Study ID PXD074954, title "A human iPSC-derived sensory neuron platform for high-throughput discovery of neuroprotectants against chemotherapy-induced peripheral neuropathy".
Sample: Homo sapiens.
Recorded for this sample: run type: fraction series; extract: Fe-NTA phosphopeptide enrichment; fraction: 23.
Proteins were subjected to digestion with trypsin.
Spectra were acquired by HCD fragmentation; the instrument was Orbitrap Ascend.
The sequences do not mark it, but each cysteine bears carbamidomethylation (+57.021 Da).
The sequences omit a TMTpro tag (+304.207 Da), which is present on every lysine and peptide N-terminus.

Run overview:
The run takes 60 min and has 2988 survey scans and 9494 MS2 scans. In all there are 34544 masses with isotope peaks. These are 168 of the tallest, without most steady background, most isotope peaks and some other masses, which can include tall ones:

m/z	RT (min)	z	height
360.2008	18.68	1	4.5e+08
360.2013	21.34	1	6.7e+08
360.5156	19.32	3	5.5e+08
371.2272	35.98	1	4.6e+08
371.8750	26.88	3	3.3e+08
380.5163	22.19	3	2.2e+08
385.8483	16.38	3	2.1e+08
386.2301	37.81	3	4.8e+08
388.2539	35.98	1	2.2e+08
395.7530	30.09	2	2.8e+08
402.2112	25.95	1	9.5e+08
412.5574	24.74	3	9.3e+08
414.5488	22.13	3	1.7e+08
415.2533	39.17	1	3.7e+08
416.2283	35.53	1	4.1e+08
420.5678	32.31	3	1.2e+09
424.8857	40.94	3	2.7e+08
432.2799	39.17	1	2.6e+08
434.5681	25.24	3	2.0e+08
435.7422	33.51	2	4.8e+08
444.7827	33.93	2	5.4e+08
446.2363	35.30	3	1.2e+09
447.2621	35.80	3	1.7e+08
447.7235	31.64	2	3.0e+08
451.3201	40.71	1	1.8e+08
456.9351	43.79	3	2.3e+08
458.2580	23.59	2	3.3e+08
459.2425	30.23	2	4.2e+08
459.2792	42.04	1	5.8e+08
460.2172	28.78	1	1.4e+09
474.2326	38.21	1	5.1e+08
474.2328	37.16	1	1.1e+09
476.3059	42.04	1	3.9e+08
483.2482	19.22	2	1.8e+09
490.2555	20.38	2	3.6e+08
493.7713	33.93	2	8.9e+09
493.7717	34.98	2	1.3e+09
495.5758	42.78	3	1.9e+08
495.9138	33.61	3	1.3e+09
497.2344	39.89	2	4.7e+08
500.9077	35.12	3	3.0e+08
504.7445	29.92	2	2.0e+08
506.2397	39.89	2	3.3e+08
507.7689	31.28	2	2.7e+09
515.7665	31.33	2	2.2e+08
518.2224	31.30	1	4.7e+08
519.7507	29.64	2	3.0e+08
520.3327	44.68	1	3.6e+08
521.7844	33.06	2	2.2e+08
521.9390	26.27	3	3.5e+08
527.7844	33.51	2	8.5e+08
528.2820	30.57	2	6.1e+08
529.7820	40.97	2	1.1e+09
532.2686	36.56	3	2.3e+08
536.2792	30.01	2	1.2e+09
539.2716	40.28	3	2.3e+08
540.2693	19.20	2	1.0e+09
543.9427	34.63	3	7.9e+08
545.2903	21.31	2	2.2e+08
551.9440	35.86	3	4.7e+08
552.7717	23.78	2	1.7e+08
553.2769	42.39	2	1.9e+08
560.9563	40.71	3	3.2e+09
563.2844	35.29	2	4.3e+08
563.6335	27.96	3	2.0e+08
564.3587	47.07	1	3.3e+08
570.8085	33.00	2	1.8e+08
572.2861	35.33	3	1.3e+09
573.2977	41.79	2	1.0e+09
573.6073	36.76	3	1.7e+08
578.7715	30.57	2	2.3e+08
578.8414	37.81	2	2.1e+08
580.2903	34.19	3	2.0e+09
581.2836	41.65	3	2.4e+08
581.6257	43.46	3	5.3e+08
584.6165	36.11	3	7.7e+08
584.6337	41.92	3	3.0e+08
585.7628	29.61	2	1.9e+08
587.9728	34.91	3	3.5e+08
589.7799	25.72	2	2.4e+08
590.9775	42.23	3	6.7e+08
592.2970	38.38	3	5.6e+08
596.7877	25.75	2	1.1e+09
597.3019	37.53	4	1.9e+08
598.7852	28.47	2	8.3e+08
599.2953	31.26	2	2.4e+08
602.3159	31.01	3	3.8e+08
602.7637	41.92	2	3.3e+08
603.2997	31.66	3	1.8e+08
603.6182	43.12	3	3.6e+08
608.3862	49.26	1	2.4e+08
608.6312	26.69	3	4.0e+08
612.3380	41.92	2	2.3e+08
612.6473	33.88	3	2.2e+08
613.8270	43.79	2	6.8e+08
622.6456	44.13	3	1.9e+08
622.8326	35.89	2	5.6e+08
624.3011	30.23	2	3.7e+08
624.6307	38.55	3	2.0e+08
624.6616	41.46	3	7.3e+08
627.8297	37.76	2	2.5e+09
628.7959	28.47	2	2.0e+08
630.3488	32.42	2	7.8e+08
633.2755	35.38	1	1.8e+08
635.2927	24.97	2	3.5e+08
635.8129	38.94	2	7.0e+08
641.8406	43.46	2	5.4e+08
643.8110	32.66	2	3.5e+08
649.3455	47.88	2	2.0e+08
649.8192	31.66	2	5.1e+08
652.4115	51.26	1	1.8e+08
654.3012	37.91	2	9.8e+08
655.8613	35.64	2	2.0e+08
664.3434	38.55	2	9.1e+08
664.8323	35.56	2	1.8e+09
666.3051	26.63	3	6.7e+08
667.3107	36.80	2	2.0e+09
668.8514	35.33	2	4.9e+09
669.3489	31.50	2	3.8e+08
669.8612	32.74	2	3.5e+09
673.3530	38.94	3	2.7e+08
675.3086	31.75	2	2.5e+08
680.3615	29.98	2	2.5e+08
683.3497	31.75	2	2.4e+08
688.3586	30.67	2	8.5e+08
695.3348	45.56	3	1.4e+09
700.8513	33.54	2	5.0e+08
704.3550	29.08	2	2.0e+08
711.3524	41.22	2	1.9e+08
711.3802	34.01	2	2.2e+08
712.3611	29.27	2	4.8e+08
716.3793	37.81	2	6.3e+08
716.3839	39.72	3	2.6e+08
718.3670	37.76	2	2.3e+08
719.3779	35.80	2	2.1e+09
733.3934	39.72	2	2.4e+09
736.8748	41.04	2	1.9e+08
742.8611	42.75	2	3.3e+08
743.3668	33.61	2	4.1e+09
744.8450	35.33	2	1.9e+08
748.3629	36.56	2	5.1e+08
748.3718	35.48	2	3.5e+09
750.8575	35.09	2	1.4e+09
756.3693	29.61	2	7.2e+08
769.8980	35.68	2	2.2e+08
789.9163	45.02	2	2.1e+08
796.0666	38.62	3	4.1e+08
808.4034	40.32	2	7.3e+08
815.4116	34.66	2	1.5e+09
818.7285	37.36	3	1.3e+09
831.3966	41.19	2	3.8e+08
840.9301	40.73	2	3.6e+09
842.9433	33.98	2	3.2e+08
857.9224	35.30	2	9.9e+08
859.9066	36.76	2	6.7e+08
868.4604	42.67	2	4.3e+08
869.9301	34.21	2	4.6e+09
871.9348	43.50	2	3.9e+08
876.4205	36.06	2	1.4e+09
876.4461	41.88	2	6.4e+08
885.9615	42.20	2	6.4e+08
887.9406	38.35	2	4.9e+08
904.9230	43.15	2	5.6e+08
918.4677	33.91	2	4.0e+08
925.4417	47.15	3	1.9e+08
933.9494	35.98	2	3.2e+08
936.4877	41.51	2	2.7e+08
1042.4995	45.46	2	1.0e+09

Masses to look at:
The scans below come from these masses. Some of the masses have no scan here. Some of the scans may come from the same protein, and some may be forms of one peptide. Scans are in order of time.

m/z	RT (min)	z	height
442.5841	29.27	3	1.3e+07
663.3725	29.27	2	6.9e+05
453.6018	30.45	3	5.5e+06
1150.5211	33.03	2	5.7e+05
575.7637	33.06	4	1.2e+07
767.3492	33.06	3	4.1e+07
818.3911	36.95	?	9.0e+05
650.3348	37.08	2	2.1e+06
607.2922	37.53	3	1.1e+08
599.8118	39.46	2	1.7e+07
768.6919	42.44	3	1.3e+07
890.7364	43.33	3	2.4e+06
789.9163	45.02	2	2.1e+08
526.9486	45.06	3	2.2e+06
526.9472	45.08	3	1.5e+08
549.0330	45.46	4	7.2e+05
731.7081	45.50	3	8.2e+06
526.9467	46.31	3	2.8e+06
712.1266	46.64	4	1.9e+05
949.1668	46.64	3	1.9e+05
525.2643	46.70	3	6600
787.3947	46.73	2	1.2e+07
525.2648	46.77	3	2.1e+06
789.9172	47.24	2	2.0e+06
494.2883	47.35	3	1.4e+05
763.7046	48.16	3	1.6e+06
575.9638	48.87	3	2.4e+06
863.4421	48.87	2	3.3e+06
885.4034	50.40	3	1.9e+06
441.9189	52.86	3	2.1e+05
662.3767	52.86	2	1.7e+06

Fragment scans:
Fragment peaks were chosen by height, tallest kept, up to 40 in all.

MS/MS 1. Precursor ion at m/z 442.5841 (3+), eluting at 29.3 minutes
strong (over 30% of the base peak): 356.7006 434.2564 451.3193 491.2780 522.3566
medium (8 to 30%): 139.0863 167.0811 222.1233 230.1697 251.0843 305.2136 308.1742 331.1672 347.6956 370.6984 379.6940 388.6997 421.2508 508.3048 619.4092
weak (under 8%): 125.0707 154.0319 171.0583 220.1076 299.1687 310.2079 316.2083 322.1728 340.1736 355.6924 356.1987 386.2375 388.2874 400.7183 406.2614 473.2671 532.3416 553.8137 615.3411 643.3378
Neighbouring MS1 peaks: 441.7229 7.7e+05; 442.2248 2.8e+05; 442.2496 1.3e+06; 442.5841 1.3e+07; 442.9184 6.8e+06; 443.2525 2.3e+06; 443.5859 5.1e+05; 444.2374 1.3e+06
Best hit: EGM[Oxidation]S[Dehydrated]PAK
Match confidence: high, 90%
Assignments: 139.09 [int(S[Dehydrated]P-CO)]; 167.08 [int(S[Dehydrated]P)]; 305.21 [whole tag]; 310.21 [y3^2]; 406.26 [a1]; 421.25 [p-CH4SO^3]; 434.26 [b1]; 451.32 [y1]; 473.27 [b2-H2O]; 491.28 [b2]; 522.36 [y2]; 619.41 [y3]; 643.34 [b4-CH4SO]

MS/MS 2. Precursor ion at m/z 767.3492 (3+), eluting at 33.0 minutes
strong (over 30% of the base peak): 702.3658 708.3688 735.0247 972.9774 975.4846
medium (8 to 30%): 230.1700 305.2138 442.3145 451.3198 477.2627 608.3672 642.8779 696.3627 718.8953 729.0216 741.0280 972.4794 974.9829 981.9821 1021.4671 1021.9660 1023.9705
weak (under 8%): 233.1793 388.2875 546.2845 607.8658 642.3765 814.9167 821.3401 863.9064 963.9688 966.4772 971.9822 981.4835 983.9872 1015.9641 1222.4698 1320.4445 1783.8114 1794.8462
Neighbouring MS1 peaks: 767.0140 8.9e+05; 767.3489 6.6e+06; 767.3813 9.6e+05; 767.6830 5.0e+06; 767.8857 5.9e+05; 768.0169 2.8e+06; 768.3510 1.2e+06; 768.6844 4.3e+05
Best hit: GDS[Phospho]CDS[Phospho]SEDKK
Match confidence: high, 85%
Alternatives: GDS[Phospho]CDSS[Phospho]EDKK [very low, 5%]
The site of the modification is ambiguous.
Assignments (best match): 305.21 [whole tag]; 442.31 [y2^2]; 451.32 [y1]; 477.26 [b2]; 546.28 [b3-H3PO4]; 607.87 [y5^2]; 608.37 [y5^2 M+1]; 642.38 [y6-H3PO4^2]; 821.34 [b5-H3PO4]

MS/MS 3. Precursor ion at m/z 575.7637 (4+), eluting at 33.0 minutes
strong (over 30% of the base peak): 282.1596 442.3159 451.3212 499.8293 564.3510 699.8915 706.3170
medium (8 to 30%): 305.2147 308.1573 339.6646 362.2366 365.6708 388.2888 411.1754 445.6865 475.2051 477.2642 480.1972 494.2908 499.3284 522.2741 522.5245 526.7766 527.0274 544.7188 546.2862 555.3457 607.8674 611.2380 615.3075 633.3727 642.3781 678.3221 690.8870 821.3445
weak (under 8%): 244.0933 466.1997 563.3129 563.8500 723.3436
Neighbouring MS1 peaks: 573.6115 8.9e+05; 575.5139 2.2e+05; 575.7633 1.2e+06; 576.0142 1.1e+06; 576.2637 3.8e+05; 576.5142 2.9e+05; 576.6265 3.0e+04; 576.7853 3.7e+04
The same neutral mass as scan 2, at another charge and at about the same time. Recurring here: that scan's b2, y1, y2^2 and y5^2.
Best hit: GDS[Phospho]CDS[Phospho]SEDKK
Match confidence: high, 85%
Alternatives: GDS[Phospho]CDSS[Phospho]EDKK [very low, 10%]
The site of the modification is ambiguous.
Assignments (best match): 305.21 [whole tag]; 362.24 [b1]; 442.32 [y2^2]; 451.32 [y1]; 477.26 [b2]; 499.83 [y3^2]; 546.29 [b3-H3PO4]; 555.35 [y4-H2O^2]; 564.35 [y4^2]; 607.87 [y5^2]; 642.38 [y6-H3PO4^2]; 699.89 [y7-H3PO4^2]; 706.32 [b4-H3PO4]; 821.34 [b5-H3PO4]

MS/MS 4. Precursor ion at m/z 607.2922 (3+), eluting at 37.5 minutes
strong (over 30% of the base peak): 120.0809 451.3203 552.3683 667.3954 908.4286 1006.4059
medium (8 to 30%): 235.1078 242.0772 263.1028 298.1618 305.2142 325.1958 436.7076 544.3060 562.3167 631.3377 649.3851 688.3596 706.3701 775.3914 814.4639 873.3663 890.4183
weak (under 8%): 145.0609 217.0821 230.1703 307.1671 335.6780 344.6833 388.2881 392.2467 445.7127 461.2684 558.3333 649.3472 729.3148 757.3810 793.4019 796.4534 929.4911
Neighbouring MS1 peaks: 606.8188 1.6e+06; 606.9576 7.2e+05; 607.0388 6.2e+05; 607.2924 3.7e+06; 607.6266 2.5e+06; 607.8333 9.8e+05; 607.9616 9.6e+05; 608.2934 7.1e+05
Best hit: SS[Phospho]TSGSDFDTK
Match confidence: moderate, 80%
Alternatives: SST[Phospho]SGSDFDTK [very low, 10%]; SSTS[Phospho]GSDFDTK [very low, 5%]
The site of the modification is ambiguous.
Assignments (best match): 120.08 [imm. F]; 145.06 [int(SG)]; 217.08 [int(DT)]; 235.11 [int(DF-CO)]; 263.10 [int(DF)]; 305.21 [whole tag]; 325.20 [y3-H2O^2]; 392.25 [b1]; 451.32 [y1]; 461.27 [b2-H3PO4]; 552.37 [y2]; 562.32 [b3-H3PO4]; 649.35 [b4-H3PO4]; 649.39 [y3-H2O]; 667.40 [y3]; 706.37 [b5-H3PO4]; 729.31 [b4-H2O]; 793.40 [b6-H3PO4]; 796.45 [y4-H2O]; 814.46 [y4]; 873.37 [b6-H2O]; 908.43 [b7-H3PO4]; 929.49 [y5]; 1006.41 [b7]

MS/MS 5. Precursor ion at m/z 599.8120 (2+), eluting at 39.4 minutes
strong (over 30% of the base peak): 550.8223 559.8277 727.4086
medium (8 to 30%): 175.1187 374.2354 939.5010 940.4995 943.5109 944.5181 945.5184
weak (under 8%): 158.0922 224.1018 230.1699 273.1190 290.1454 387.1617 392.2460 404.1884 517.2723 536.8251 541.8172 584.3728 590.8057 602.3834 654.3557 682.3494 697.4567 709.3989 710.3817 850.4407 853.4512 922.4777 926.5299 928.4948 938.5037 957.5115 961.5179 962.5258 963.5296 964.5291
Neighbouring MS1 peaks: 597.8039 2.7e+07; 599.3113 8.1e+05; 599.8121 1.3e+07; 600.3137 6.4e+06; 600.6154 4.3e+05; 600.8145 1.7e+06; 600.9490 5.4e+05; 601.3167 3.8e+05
Best hit: S[Phospho]PLLNDR
Match confidence: very high, 99%
Assignments: 158.09 [y1-NH3]; 175.12 [y1]; 273.12 [y2-NH3]; 290.15 [y2]; 387.16 [y3-NH3]; 404.19 [y3]; 517.27 [y4]; 550.82 [p-H3PO4^2]; 584.37 [b3-H3PO4]; 590.81 [p-H2O^2]; 654.36 [a3]; 682.35 [b3]; 697.46 [b4-H3PO4]; 709.40 [y6-H2O]; 710.38 [y6-NH3]; 727.41 [y6]; 926.53 [b6-H3PO4]

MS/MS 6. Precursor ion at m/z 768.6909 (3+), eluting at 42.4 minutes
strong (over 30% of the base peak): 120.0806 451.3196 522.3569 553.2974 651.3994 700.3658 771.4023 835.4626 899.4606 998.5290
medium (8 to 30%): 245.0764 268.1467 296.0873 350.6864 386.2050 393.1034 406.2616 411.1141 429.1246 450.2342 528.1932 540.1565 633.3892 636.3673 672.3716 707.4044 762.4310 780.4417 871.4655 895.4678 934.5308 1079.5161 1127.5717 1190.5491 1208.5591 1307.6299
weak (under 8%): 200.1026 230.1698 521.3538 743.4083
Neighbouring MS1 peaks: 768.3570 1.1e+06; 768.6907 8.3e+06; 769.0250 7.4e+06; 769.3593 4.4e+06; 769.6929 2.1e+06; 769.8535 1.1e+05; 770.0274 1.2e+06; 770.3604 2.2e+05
Best hit: TM[Oxidation]FAQVES[Phospho]DDEEAK
Match confidence: very high, 99%
Assignments: 120.08 [imm. F]; 200.10 [int(AQ)]; 245.08 [int(DE)]; 406.26 [b1]; 451.32 [y1]; 522.36 [y2]; 553.30 [b2]; 633.39 [y3-H2O]; 636.37 [b3-CH4SO]; 651.40 [y3]; 672.37 [a3]; 700.37 [b3]; 707.40 [b4-CH4SO]; 743.41 [a4]; 762.43 [y4-H2O]; 771.40 [b4]; 780.44 [y4]; 835.46 [b5-CH4SO]; 871.47 [a5]; 895.47 [y5]; 899.46 [b5]; 934.53 [b6-CH4SO]; 998.53 [b6]; 1079.52 [y7-H3PO4]; 1127.57 [b7]; 1208.56 [y8-H3PO4]; 1307.63 [y9-H3PO4]

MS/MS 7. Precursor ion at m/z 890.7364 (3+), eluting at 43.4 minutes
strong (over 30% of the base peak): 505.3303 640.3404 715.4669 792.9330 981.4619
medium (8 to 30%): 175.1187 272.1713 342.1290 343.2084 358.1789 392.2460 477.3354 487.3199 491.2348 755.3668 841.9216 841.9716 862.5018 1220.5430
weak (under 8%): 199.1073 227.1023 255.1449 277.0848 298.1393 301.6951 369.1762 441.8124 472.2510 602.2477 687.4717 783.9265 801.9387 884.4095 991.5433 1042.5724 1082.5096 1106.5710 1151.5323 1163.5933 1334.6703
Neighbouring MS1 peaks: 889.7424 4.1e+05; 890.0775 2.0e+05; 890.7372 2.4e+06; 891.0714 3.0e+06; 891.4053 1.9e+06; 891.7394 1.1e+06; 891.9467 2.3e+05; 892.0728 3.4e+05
Best hit: SIPIM[Oxidation]EDGGGGSS[Phospho]TPEDPAEAPR
Match confidence: moderate, 70%
Alternatives: SIPIM[Oxidation]EDGGGGS[Phospho]STPEDPAEAPR [very low, 15%]; SIPIM[Oxidation]EDGGGGSST[Phospho]PEDPAEAPR [very low, 10%]
The site of the modification is ambiguous.
Assignments (best match): 175.12 [y1]; 199.11 [int(TP)]; 227.10 [int(PE)]; 255.14 [y2-NH3]; 272.17 [y2]; 277.08 [int(M[Oxidation]E)]; 298.14 [int(PAE)]; 342.13 [int(PED)]; 343.21 [y3]; 358.18 [int(PIM[Oxidation])]; 369.18 [int(PAEA)]; 392.25 [b1]; 472.25 [y4]; 477.34 [a2]; 487.32 [b2-H2O]; 491.23 [y9^2]; 505.33 [b2]; 602.25 [int(PIM[Oxidation]ED)]; 640.34 [y6]; 687.47 [a4]; 715.47 [b4]; 755.37 [y7]; 862.50 [b5]; 884.41 [y8]; 981.46 [y9]; 991.54 [b6]; 1042.57 [b7-CH4SO]; 1082.51 [y10]; 1106.57 [b7]; 1151.53 [y11-H3PO4]; 1163.59 [b8]

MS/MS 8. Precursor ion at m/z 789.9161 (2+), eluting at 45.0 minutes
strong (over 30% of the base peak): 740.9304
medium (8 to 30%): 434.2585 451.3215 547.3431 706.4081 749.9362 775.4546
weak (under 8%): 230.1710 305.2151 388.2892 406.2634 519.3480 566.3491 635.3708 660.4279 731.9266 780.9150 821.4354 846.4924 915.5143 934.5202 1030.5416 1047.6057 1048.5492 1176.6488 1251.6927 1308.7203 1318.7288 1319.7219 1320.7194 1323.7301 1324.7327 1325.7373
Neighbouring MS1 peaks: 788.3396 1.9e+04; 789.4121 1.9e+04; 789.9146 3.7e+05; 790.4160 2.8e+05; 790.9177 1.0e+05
Best hit: EIIDAS[Phospho]DK
Match confidence: very high, 99%
Assignments: 305.22 [whole tag]; 406.26 [a1]; 434.26 [b1]; 451.32 [y1]; 519.35 [a2]; 547.34 [b2]; 566.35 [y2]; 635.37 [y3-H3PO4]; 660.43 [b3]; 706.41 [y4-H3PO4]; 740.93 [p-H3PO4^2]; 775.45 [b4]; 780.92 [p-H2O^2]; 821.44 [y5-H3PO4]; 846.49 [b5]; 915.51 [b6-H3PO4]; 934.52 [y6-H3PO4]; 1030.54 [b7-H3PO4]; 1047.61 [y7-H3PO4]

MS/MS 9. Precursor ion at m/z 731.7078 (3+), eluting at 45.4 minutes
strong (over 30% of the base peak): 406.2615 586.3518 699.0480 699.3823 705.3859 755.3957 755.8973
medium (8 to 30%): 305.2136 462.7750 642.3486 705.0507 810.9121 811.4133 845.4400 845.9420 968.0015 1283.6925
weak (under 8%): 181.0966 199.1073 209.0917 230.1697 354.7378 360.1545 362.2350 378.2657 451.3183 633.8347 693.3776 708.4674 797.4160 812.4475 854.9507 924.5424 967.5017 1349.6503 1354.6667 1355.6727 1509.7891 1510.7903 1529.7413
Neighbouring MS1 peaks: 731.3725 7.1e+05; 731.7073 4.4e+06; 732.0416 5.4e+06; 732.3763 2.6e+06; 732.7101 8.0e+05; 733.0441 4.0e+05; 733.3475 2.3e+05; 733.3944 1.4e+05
Best hit: TPT[Phospho]PEPFDSETRK
Match confidence: very high, 99%
Assignments: 305.21 [whole tag]; 354.74 [y3^2]; 360.15 [int(PFD)]; 378.27 [a1]; 406.26 [b1]; 451.32 [y1]; 462.78 [y5^2]; 586.35 [b3-H3PO4]; 633.83 [y8-NH3^2]; 642.35 [y8^2]; 699.05 [p-H3PO4^3]; 699.38 [p-H3PO4^3 M+1]; 708.47 [y3]; 755.40 [y10^2]; 755.90 [y10^2 M+1]; 812.45 [b5-H3PO4]; 845.44 [y12-H3PO4^2]; 845.94 [y12-H3PO4^2 M+1]; 924.54 [y5]; 1283.69 [y8]; 1509.79 [y10]; 1510.79 [y10 M+1]

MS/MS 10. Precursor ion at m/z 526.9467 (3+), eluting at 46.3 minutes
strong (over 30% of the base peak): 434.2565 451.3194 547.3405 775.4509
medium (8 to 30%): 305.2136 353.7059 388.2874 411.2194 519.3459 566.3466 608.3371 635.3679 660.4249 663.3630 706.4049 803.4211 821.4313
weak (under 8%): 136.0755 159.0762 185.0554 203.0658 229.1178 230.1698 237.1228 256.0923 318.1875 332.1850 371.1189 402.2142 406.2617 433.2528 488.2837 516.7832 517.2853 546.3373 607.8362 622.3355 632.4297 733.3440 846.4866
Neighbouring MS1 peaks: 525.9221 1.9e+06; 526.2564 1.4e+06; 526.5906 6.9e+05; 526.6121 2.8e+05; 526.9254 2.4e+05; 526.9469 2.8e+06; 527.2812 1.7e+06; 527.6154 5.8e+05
The same neutral mass as scan 8, in a different charge state. Shared peaks include that scan's b1, b2, b3, b4, b5, y1 and y2.
Best hit: EIIDAS[Phospho]DK
Match confidence: very high, 99%
Assignments: 229.12 [int(ID)]; 305.21 [whole tag]; 318.19 [y3-H3PO4^2]; 353.71 [y4-H3PO4^2]; 406.26 [a1]; 411.22 [y5-H3PO4^2]; 434.26 [b1]; 451.32 [y1]; 519.35 [a2]; 547.34 [b2]; 566.35 [y2]; 632.43 [a3]; 635.37 [y3-H3PO4]; 660.42 [b3]; 706.40 [y4-H3PO4]; 733.34 [y3]; 775.45 [b4]; 821.43 [y5-H3PO4]; 846.49 [b5]

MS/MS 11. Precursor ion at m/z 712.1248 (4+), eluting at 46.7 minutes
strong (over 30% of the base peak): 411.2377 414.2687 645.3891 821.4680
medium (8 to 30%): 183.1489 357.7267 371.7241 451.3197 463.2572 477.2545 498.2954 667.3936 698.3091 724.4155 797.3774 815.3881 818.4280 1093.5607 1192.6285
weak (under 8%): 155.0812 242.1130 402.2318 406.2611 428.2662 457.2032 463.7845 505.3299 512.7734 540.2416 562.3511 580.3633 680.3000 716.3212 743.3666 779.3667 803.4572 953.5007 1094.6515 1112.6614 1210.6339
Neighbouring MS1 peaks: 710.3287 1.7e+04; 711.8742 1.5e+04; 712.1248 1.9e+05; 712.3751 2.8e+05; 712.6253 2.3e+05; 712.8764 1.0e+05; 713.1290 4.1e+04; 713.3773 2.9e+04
Best hit: TVGT[Phospho]PIASVPGSTNTGTVPGSEK
Match confidence: very high, 99%
Assignments: 155.08 [int(PG)]; 242.11 [int(PGS)]; 402.23 [y5-H2O^2]; 406.26 [b1]; 411.24 [y5^2]; 451.32 [y1]; 457.20 [int(PGSTN)]; 505.33 [b2]; 562.35 [b3]; 580.36 [y2]; 645.39 [b4-H3PO4]; 667.39 [y3]; 724.42 [y4]; 743.37 [b4]; 803.46 [y5-H2O]; 818.43 [y14^2]; 821.47 [y5]; 953.50 [b6]; 1093.56 [b8-H2O]; 1112.66 [b9-H3PO4]; 1192.63 [b9-H2O]; 1210.63 [b9]

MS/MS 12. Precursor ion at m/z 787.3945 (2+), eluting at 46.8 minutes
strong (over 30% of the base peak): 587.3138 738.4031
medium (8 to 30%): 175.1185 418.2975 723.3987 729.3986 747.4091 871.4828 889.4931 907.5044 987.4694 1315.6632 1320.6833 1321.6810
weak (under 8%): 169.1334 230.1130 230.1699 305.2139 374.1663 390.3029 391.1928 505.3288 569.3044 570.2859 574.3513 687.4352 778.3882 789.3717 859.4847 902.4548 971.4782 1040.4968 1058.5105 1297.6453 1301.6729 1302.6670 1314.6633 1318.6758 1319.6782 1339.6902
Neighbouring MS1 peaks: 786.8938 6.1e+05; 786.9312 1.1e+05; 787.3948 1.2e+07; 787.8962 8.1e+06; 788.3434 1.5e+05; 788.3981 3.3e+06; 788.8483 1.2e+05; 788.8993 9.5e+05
Best hit: LSS[Phospho]LSDPVSER
Match confidence: very high, 99%
Assignments: 175.12 [y1]; 305.21 [whole tag]; 374.17 [y3-NH3]; 390.30 [a1]; 391.19 [y3]; 418.30 [b1]; 505.33 [b2]; 569.30 [y5-H2O]; 570.29 [y5-NH3]; 574.35 [b3-H3PO4]; 587.31 [y5]; 687.44 [b4-H3PO4]; 738.40 [p-H3PO4^2]; 778.39 [p-H2O^2]; 789.37 [y7]; 889.49 [b6-H3PO4]; 902.45 [y8]; 971.48 [y9-H3PO4]; 987.47 [b6]; 1058.51 [y10-H3PO4]

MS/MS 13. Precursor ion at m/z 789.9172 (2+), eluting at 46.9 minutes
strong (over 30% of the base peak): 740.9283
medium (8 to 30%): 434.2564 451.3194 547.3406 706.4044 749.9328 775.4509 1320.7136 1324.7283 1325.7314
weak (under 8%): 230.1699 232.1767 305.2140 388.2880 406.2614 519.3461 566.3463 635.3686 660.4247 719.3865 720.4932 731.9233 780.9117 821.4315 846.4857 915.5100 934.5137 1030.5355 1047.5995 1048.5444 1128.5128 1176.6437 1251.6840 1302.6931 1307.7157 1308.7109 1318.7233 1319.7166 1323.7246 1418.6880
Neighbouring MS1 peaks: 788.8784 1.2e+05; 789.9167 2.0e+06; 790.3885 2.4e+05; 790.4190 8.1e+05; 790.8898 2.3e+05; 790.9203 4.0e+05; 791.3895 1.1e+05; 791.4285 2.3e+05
Same neutral mass as scan 10, in a different charge state. The peaks in common include that scan's b1, b2, b3, b4, b5, y1 and y2.
Best hit: EIIDAS[Phospho]DK
Match confidence: very high, 99%
Assignments: 305.21 [whole tag]; 406.26 [a1]; 434.26 [b1]; 451.32 [y1]; 519.35 [a2]; 547.34 [b2]; 566.35 [y2]; 635.37 [y3-H3PO4]; 660.42 [b3]; 706.40 [y4-H3PO4]; 740.93 [p-H3PO4^2]; 775.45 [b4]; 780.91 [p-H2O^2]; 821.43 [y5-H3PO4]; 846.49 [b5]; 915.51 [b6-H3PO4]; 934.51 [y6-H3PO4]; 1030.54 [b7-H3PO4]; 1047.60 [y7-H3PO4]; 1128.51 [b7]

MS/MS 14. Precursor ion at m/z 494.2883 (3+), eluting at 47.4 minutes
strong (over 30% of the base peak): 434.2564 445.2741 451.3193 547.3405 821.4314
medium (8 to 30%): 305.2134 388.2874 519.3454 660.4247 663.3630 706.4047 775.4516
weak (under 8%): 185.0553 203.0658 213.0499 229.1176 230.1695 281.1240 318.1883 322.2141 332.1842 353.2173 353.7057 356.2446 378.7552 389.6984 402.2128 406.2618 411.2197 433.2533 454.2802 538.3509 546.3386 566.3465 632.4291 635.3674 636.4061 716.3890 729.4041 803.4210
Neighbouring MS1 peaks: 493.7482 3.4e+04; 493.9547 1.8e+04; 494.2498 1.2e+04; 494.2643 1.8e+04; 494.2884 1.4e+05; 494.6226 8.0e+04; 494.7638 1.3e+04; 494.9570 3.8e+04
Against scan 8, this peptide measures about 97.97 Da lighter. Recurring here: scan 8's b1, b2, b3, b4, y1 and y2.
Best hit: EIIDAS[Dehydrated]DK
Match confidence: high, 90%
Assignments: 185.06 [int(S[Dehydrated]D)]; 229.12 [int(ID)]; 305.21 [whole tag]; 318.19 [y3^2]; 353.71 [y4^2]; 402.21 [y5-H2O^2]; 406.26 [a1]; 411.22 [y5^2]; 434.26 [b1]; 451.32 [y1]; 519.35 [a2]; 547.34 [b2]; 566.35 [y2]; 632.43 [a3]; 635.37 [y3]; 660.42 [b3]; 706.40 [y4]; 775.45 [b4]; 803.42 [y5-H2O]; 821.43 [y5]

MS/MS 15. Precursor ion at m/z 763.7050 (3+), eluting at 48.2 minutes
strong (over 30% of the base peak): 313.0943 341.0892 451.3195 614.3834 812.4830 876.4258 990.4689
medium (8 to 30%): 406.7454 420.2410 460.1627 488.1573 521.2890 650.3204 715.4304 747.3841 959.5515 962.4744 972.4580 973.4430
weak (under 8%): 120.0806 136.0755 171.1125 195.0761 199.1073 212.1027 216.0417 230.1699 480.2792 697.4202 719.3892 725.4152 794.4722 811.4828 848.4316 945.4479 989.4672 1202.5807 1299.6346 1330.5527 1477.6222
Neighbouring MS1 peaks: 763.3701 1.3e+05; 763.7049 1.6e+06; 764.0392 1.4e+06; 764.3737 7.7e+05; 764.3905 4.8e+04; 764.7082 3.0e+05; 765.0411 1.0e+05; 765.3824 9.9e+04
Best hit: DTPEENPY[Phospho]FPTYK
Match confidence: very high, 99%
Assignments: 120.08 [imm. F]; 136.08 [imm. Y]; 171.11 [int(TP-CO)]; 199.11 [int(TP)]; 212.10 [int(NP)]; 216.04 [imm. Y(ph)]; 313.09 [int(PY[Phospho]-CO)]; 341.09 [int(PY[Phospho])]; 406.75 [y4^2]; 420.24 [b1]; 451.32 [y1]; 480.28 [y5^2]; 488.16 [int(PY[Phospho]F)]; 521.29 [b2]; 614.38 [y2]; 650.32 [y7^2]; 697.42 [y3-H2O]; 715.43 [y3]; 719.39 [a4]; 747.38 [b4]; 794.47 [y4-H2O]; 812.48 [y4]; 848.43 [a5]; 876.43 [b5]; 959.55 [y5]; 962.47 [a6]; 972.46 [b6-H2O]; 973.44 [b6-NH3]; 990.47 [b6]; 1202.58 [y6]; 1299.63 [y7]; 1330.55 [b8]; 1477.62 [b9]

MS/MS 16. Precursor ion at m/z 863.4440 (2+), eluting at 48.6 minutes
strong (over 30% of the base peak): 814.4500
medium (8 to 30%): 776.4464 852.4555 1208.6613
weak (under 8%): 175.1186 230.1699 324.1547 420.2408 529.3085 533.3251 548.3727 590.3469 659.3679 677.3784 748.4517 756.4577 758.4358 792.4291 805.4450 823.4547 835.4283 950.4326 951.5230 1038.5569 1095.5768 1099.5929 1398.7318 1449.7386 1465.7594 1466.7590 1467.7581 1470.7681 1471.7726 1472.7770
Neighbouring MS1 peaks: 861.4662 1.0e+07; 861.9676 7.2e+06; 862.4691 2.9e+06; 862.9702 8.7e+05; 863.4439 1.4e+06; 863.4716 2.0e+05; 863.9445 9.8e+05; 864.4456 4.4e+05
Best hit: DLGSVPPELTAS[Phospho]R
Match confidence: low, 55%
Alternatives: DLGSVPPELT[Phospho]ASR [low, 40%]
The site of the modification is ambiguous.
Assignments (best match): 175.12 [y1]; 324.15 [int(PPE)]; 420.24 [b1]; 529.31 [y5-H3PO4]; 533.33 [b2]; 590.35 [b3]; 659.37 [b4-H2O]; 677.38 [b4]; 748.45 [a5]; 758.44 [b5-H2O]; 776.45 [b5]; 814.45 [p-H3PO4^2]; 852.46 [y8-H3PO4]; 950.43 [y8]; 951.52 [y9-H3PO4]; 1038.56 [y10-H3PO4]; 1095.58 [y11-H3PO4]; 1099.59 [b8]; 1208.66 [y12-H3PO4]

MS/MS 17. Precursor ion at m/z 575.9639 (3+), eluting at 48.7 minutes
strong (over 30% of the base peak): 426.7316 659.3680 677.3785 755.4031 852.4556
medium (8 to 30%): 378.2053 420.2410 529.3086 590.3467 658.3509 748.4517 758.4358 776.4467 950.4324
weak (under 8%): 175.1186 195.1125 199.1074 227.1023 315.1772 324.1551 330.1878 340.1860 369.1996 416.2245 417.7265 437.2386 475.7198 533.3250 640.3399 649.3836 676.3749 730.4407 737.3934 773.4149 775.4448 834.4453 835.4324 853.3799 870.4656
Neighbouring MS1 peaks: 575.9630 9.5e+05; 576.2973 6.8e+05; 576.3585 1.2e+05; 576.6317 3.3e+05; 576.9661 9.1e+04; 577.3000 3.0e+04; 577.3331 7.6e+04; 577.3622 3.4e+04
Best hit: DLGSVPPELTAS[Phospho]R
Match confidence: moderate, 75%
Alternatives: DLGSVPPELT[Phospho]ASR [very low, 20%]
The site of the modification is ambiguous.
Assignments (best match): 175.12 [y1]; 195.11 [int(PP)]; 199.11 [int(PE-CO)]; 227.10 [int(PE)]; 315.18 [y3-H3PO4]; 324.16 [int(PPE)]; 340.19 [int(PEL)]; 378.21 [y7-H3PO4^2]; 416.22 [y4-H3PO4]; 420.24 [b1]; 426.73 [y8-H3PO4^2]; 437.24 [int(PPEL)]; 475.72 [y8^2]; 529.31 [y5-H3PO4]; 533.33 [b2]; 590.35 [b3]; 649.38 [a4]; 658.35 [y6-H3PO4]; 659.37 [b4-H2O]; 677.38 [b4]; 748.45 [a5]; 755.40 [y7-H3PO4]; 758.44 [b5-H2O]; 776.45 [b5]; 852.46 [y8-H3PO4]; 853.38 [y7]; 950.43 [y8]

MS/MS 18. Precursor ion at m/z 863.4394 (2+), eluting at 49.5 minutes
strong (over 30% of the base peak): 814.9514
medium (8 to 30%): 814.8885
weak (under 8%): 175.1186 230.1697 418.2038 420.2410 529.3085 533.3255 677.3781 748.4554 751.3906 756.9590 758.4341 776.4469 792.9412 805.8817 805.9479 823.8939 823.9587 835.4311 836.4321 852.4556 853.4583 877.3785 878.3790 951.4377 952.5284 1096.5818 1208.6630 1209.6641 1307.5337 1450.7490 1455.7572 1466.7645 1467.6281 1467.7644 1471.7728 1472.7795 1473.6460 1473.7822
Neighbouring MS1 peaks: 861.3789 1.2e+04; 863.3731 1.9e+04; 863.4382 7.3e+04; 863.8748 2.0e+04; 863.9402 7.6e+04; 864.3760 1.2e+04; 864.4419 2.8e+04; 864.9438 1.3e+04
Best hit: DLGSVPPELTAS[Phospho]R
Match confidence: low, 50%
Alternatives: DLGSVPPELT[Phospho]ASR [low, 40%]
The site of the modification is ambiguous.
Assignments (best match): 175.12 [y1]; 420.24 [b1]; 529.31 [y5-H3PO4]; 533.33 [b2]; 677.38 [b4]; 748.46 [a5]; 758.43 [b5-H2O]; 776.45 [b5]; 852.46 [y8-H3PO4]; 1208.66 [y12-H3PO4]

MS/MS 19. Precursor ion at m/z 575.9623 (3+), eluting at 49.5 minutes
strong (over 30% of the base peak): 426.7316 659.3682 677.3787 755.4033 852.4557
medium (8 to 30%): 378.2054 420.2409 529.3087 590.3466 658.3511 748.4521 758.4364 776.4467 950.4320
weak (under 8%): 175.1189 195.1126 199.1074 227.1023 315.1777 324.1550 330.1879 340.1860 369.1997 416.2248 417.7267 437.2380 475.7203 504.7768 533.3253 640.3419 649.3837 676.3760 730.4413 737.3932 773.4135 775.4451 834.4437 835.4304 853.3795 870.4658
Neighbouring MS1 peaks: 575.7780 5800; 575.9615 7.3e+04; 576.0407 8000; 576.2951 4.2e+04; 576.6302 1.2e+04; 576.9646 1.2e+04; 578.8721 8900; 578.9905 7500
Best hit: DLGSVPPELTAS[Phospho]R
Match confidence: moderate, 75%
Alternatives: DLGSVPPELT[Phospho]ASR [very low, 20%]
The site of the modification is ambiguous.
Assignments (best match): 175.12 [y1]; 195.11 [int(PP)]; 199.11 [int(PE-CO)]; 227.10 [int(PE)]; 315.18 [y3-H3PO4]; 324.16 [int(PPE)]; 340.19 [int(PEL)]; 378.21 [y7-H3PO4^2]; 416.22 [y4-H3PO4]; 420.24 [b1]; 426.73 [y8-H3PO4^2]; 437.24 [int(PPEL)]; 475.72 [y8^2]; 529.31 [y5-H3PO4]; 533.33 [b2]; 590.35 [b3]; 649.38 [a4]; 658.35 [y6-H3PO4]; 659.37 [b4-H2O]; 677.38 [b4]; 748.45 [a5]; 755.40 [y7-H3PO4]; 758.44 [b5-H2O]; 776.45 [b5]; 852.46 [y8-H3PO4]; 853.38 [y7]; 950.43 [y8]

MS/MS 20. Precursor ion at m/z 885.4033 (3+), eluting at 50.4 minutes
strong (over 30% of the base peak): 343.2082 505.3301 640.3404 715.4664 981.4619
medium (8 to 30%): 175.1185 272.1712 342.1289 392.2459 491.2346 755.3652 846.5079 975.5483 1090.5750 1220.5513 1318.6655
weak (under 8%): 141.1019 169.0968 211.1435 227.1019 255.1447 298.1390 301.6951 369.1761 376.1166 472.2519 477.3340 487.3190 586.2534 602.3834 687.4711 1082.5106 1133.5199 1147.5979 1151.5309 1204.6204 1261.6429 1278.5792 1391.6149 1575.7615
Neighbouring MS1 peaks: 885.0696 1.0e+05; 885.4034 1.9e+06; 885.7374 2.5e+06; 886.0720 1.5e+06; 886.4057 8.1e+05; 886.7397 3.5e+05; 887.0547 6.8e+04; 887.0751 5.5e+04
Best hit: SIPIMEDGGGGSS[Phospho]TPEDPAEAPR
Match confidence: moderate, 75%
Alternatives: SIPIMEDGGGGS[Phospho]STPEDPAEAPR [very low, 15%]; SIPIMEDGGGGSST[Phospho]PEDPAEAPR [very low, 5%]
The site of the modification is ambiguous.
Assignments (best match): 141.10 [int(PA-CO)]; 169.10 [int(PA)]; 175.12 [y1]; 211.14 [int(IP)]; 227.10 [int(PE)]; 255.14 [y2-NH3]; 272.17 [y2]; 298.14 [int(PAE)]; 342.13 [int(PED)]; 343.21 [y3]; 369.18 [int(PAEA)]; 376.12 [int(MED)]; 392.25 [b1]; 472.25 [y4]; 477.33 [a2]; 487.32 [b2-H2O]; 491.23 [y9^2]; 505.33 [b2]; 586.25 [int(PIMED)]; 602.38 [b3]; 640.34 [y6]; 687.47 [a4]; 715.47 [b4]; 755.37 [y7]; 846.51 [b5]; 975.55 [b6]; 981.46 [y9]; 1082.51 [y10]; 1090.58 [b7]; 1147.60 [b8]; 1151.53 [y11-H3PO4]; 1204.62 [b9]; 1261.64 [b10]; 1318.67 [b11]; 1575.76 [b14-H3PO4]

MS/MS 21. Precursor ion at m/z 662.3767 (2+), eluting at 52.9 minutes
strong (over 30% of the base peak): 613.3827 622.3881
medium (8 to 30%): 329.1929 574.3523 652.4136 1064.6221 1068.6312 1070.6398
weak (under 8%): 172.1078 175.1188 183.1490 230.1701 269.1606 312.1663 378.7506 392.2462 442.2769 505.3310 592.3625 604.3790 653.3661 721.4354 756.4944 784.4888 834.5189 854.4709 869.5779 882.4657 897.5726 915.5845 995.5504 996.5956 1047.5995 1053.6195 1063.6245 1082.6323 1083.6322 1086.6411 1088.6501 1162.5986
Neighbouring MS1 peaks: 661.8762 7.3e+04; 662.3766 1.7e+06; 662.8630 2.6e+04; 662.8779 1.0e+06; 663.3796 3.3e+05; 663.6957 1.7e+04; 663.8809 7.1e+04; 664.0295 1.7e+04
Best hit: SLS[Phospho]PILPGR
Match confidence: high, 90%
Assignments: 175.12 [y1]; 312.17 [y3-NH3]; 329.19 [y3]; 392.25 [b1]; 442.28 [y4]; 505.33 [b2]; 574.35 [b3-H3PO4]; 613.38 [p-H3PO4^2]; 652.41 [y6]; 653.37 [p-H2O^2]; 721.44 [y7-H3PO4]; 784.49 [b5-H3PO4]; 834.52 [y8-H3PO4]; 854.47 [a5]; 882.47 [b5]; 897.57 [b6-H3PO4]; 995.55 [b6]

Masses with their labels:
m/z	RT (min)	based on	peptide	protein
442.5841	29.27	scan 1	EGM[Oxidation]S[Dehydrated]PAK	PRP4K
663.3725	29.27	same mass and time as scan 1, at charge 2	EGM[Oxidation]S[Dehydrated]PAK	PRP4K
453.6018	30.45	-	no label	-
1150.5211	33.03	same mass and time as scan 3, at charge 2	GDS[Phospho]CDS[Phospho]SEDKK (site uncertain)	ATRX
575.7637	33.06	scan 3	GDS[Phospho]CDS[Phospho]SEDKK (site uncertain)	ATRX
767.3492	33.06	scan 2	GDS[Phospho]CDS[Phospho]SEDKK (site uncertain)	ATRX
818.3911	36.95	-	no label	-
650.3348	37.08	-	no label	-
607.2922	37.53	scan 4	SS[Phospho]TSGSDFDTK (site uncertain)	ATRX
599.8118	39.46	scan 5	S[Phospho]PLLNDR	PRP4K
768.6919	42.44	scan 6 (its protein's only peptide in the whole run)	TM[Oxidation]FAQVES[Phospho]DDEEAK	WDR70 (rests on one peptide)
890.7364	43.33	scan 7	SIPIM[Oxidation]EDGGGGSS[Phospho]TPEDPAEAPR (site uncertain)	BCAN
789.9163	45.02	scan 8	EIIDAS[Phospho]DK	PRP4K
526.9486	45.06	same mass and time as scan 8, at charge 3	EIIDAS[Phospho]DK	PRP4K
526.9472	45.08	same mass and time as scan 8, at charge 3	EIIDAS[Phospho]DK	PRP4K
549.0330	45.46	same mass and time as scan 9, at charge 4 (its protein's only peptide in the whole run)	TPT[Phospho]PEPFDSETRK	NRBP2 (rests on one peptide)
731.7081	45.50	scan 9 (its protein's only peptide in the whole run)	TPT[Phospho]PEPFDSETRK	NRBP2 (rests on one peptide)
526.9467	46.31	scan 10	EIIDAS[Phospho]DK	PRP4K
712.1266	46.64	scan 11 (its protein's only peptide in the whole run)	TVGT[Phospho]PIASVPGSTNTGTVPGSEK	PSMD1 (rests on one peptide)
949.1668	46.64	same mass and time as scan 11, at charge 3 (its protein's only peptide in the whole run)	TVGT[Phospho]PIASVPGSTNTGTVPGSEK	PSMD1 (rests on one peptide)
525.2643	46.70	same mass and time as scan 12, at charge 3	LSS[Phospho]LSDPVSER	SORBS1
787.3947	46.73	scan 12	LSS[Phospho]LSDPVSER	SORBS1
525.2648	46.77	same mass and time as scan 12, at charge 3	LSS[Phospho]LSDPVSER	SORBS1
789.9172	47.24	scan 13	EIIDAS[Phospho]DK	PRP4K
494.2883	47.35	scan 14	EIIDAS[Dehydrated]DK	PRP4K
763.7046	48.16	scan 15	DTPEENPY[Phospho]FPTYK	SORBS1
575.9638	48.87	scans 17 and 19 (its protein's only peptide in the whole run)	DLGSVPPELTAS[Phospho]R (site uncertain)	DVL2 (rests on one peptide)
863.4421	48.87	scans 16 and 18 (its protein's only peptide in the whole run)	DLGSVPPELTAS[Phospho]R (site uncertain)	DVL2 (rests on one peptide)
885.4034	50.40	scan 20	SIPIMEDGGGGSS[Phospho]TPEDPAEAPR (site uncertain)	BCAN
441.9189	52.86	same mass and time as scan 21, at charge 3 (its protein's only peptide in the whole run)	SLS[Phospho]PILPGR	ARHGEF18 (rests on one peptide)
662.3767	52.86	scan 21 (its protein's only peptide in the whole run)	SLS[Phospho]PILPGR	ARHGEF18 (rests on one peptide)

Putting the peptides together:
- Scans 1, 5, 8, 10, 13 and 14: 3 peptides of Serine/threonine-protein kinase PRP4 homolog (PRP4K, Q13523). These scans cover residues 82-96 and 368-374 of its 1007 residues.
- Scans 2, 3 and 4: 2 peptides of Transcriptional regulator ATRX (ATRX, P46100). These scans cover residues 783-793 and 1071-1081 of its 2492 residues.
- Scans 12 and 15: 2 peptides of Sorbin and SH3 domain-containing protein 1 (SORBS1, Q9BX66). These scans cover residues 324-334 and 408-420 of its 1292 residues.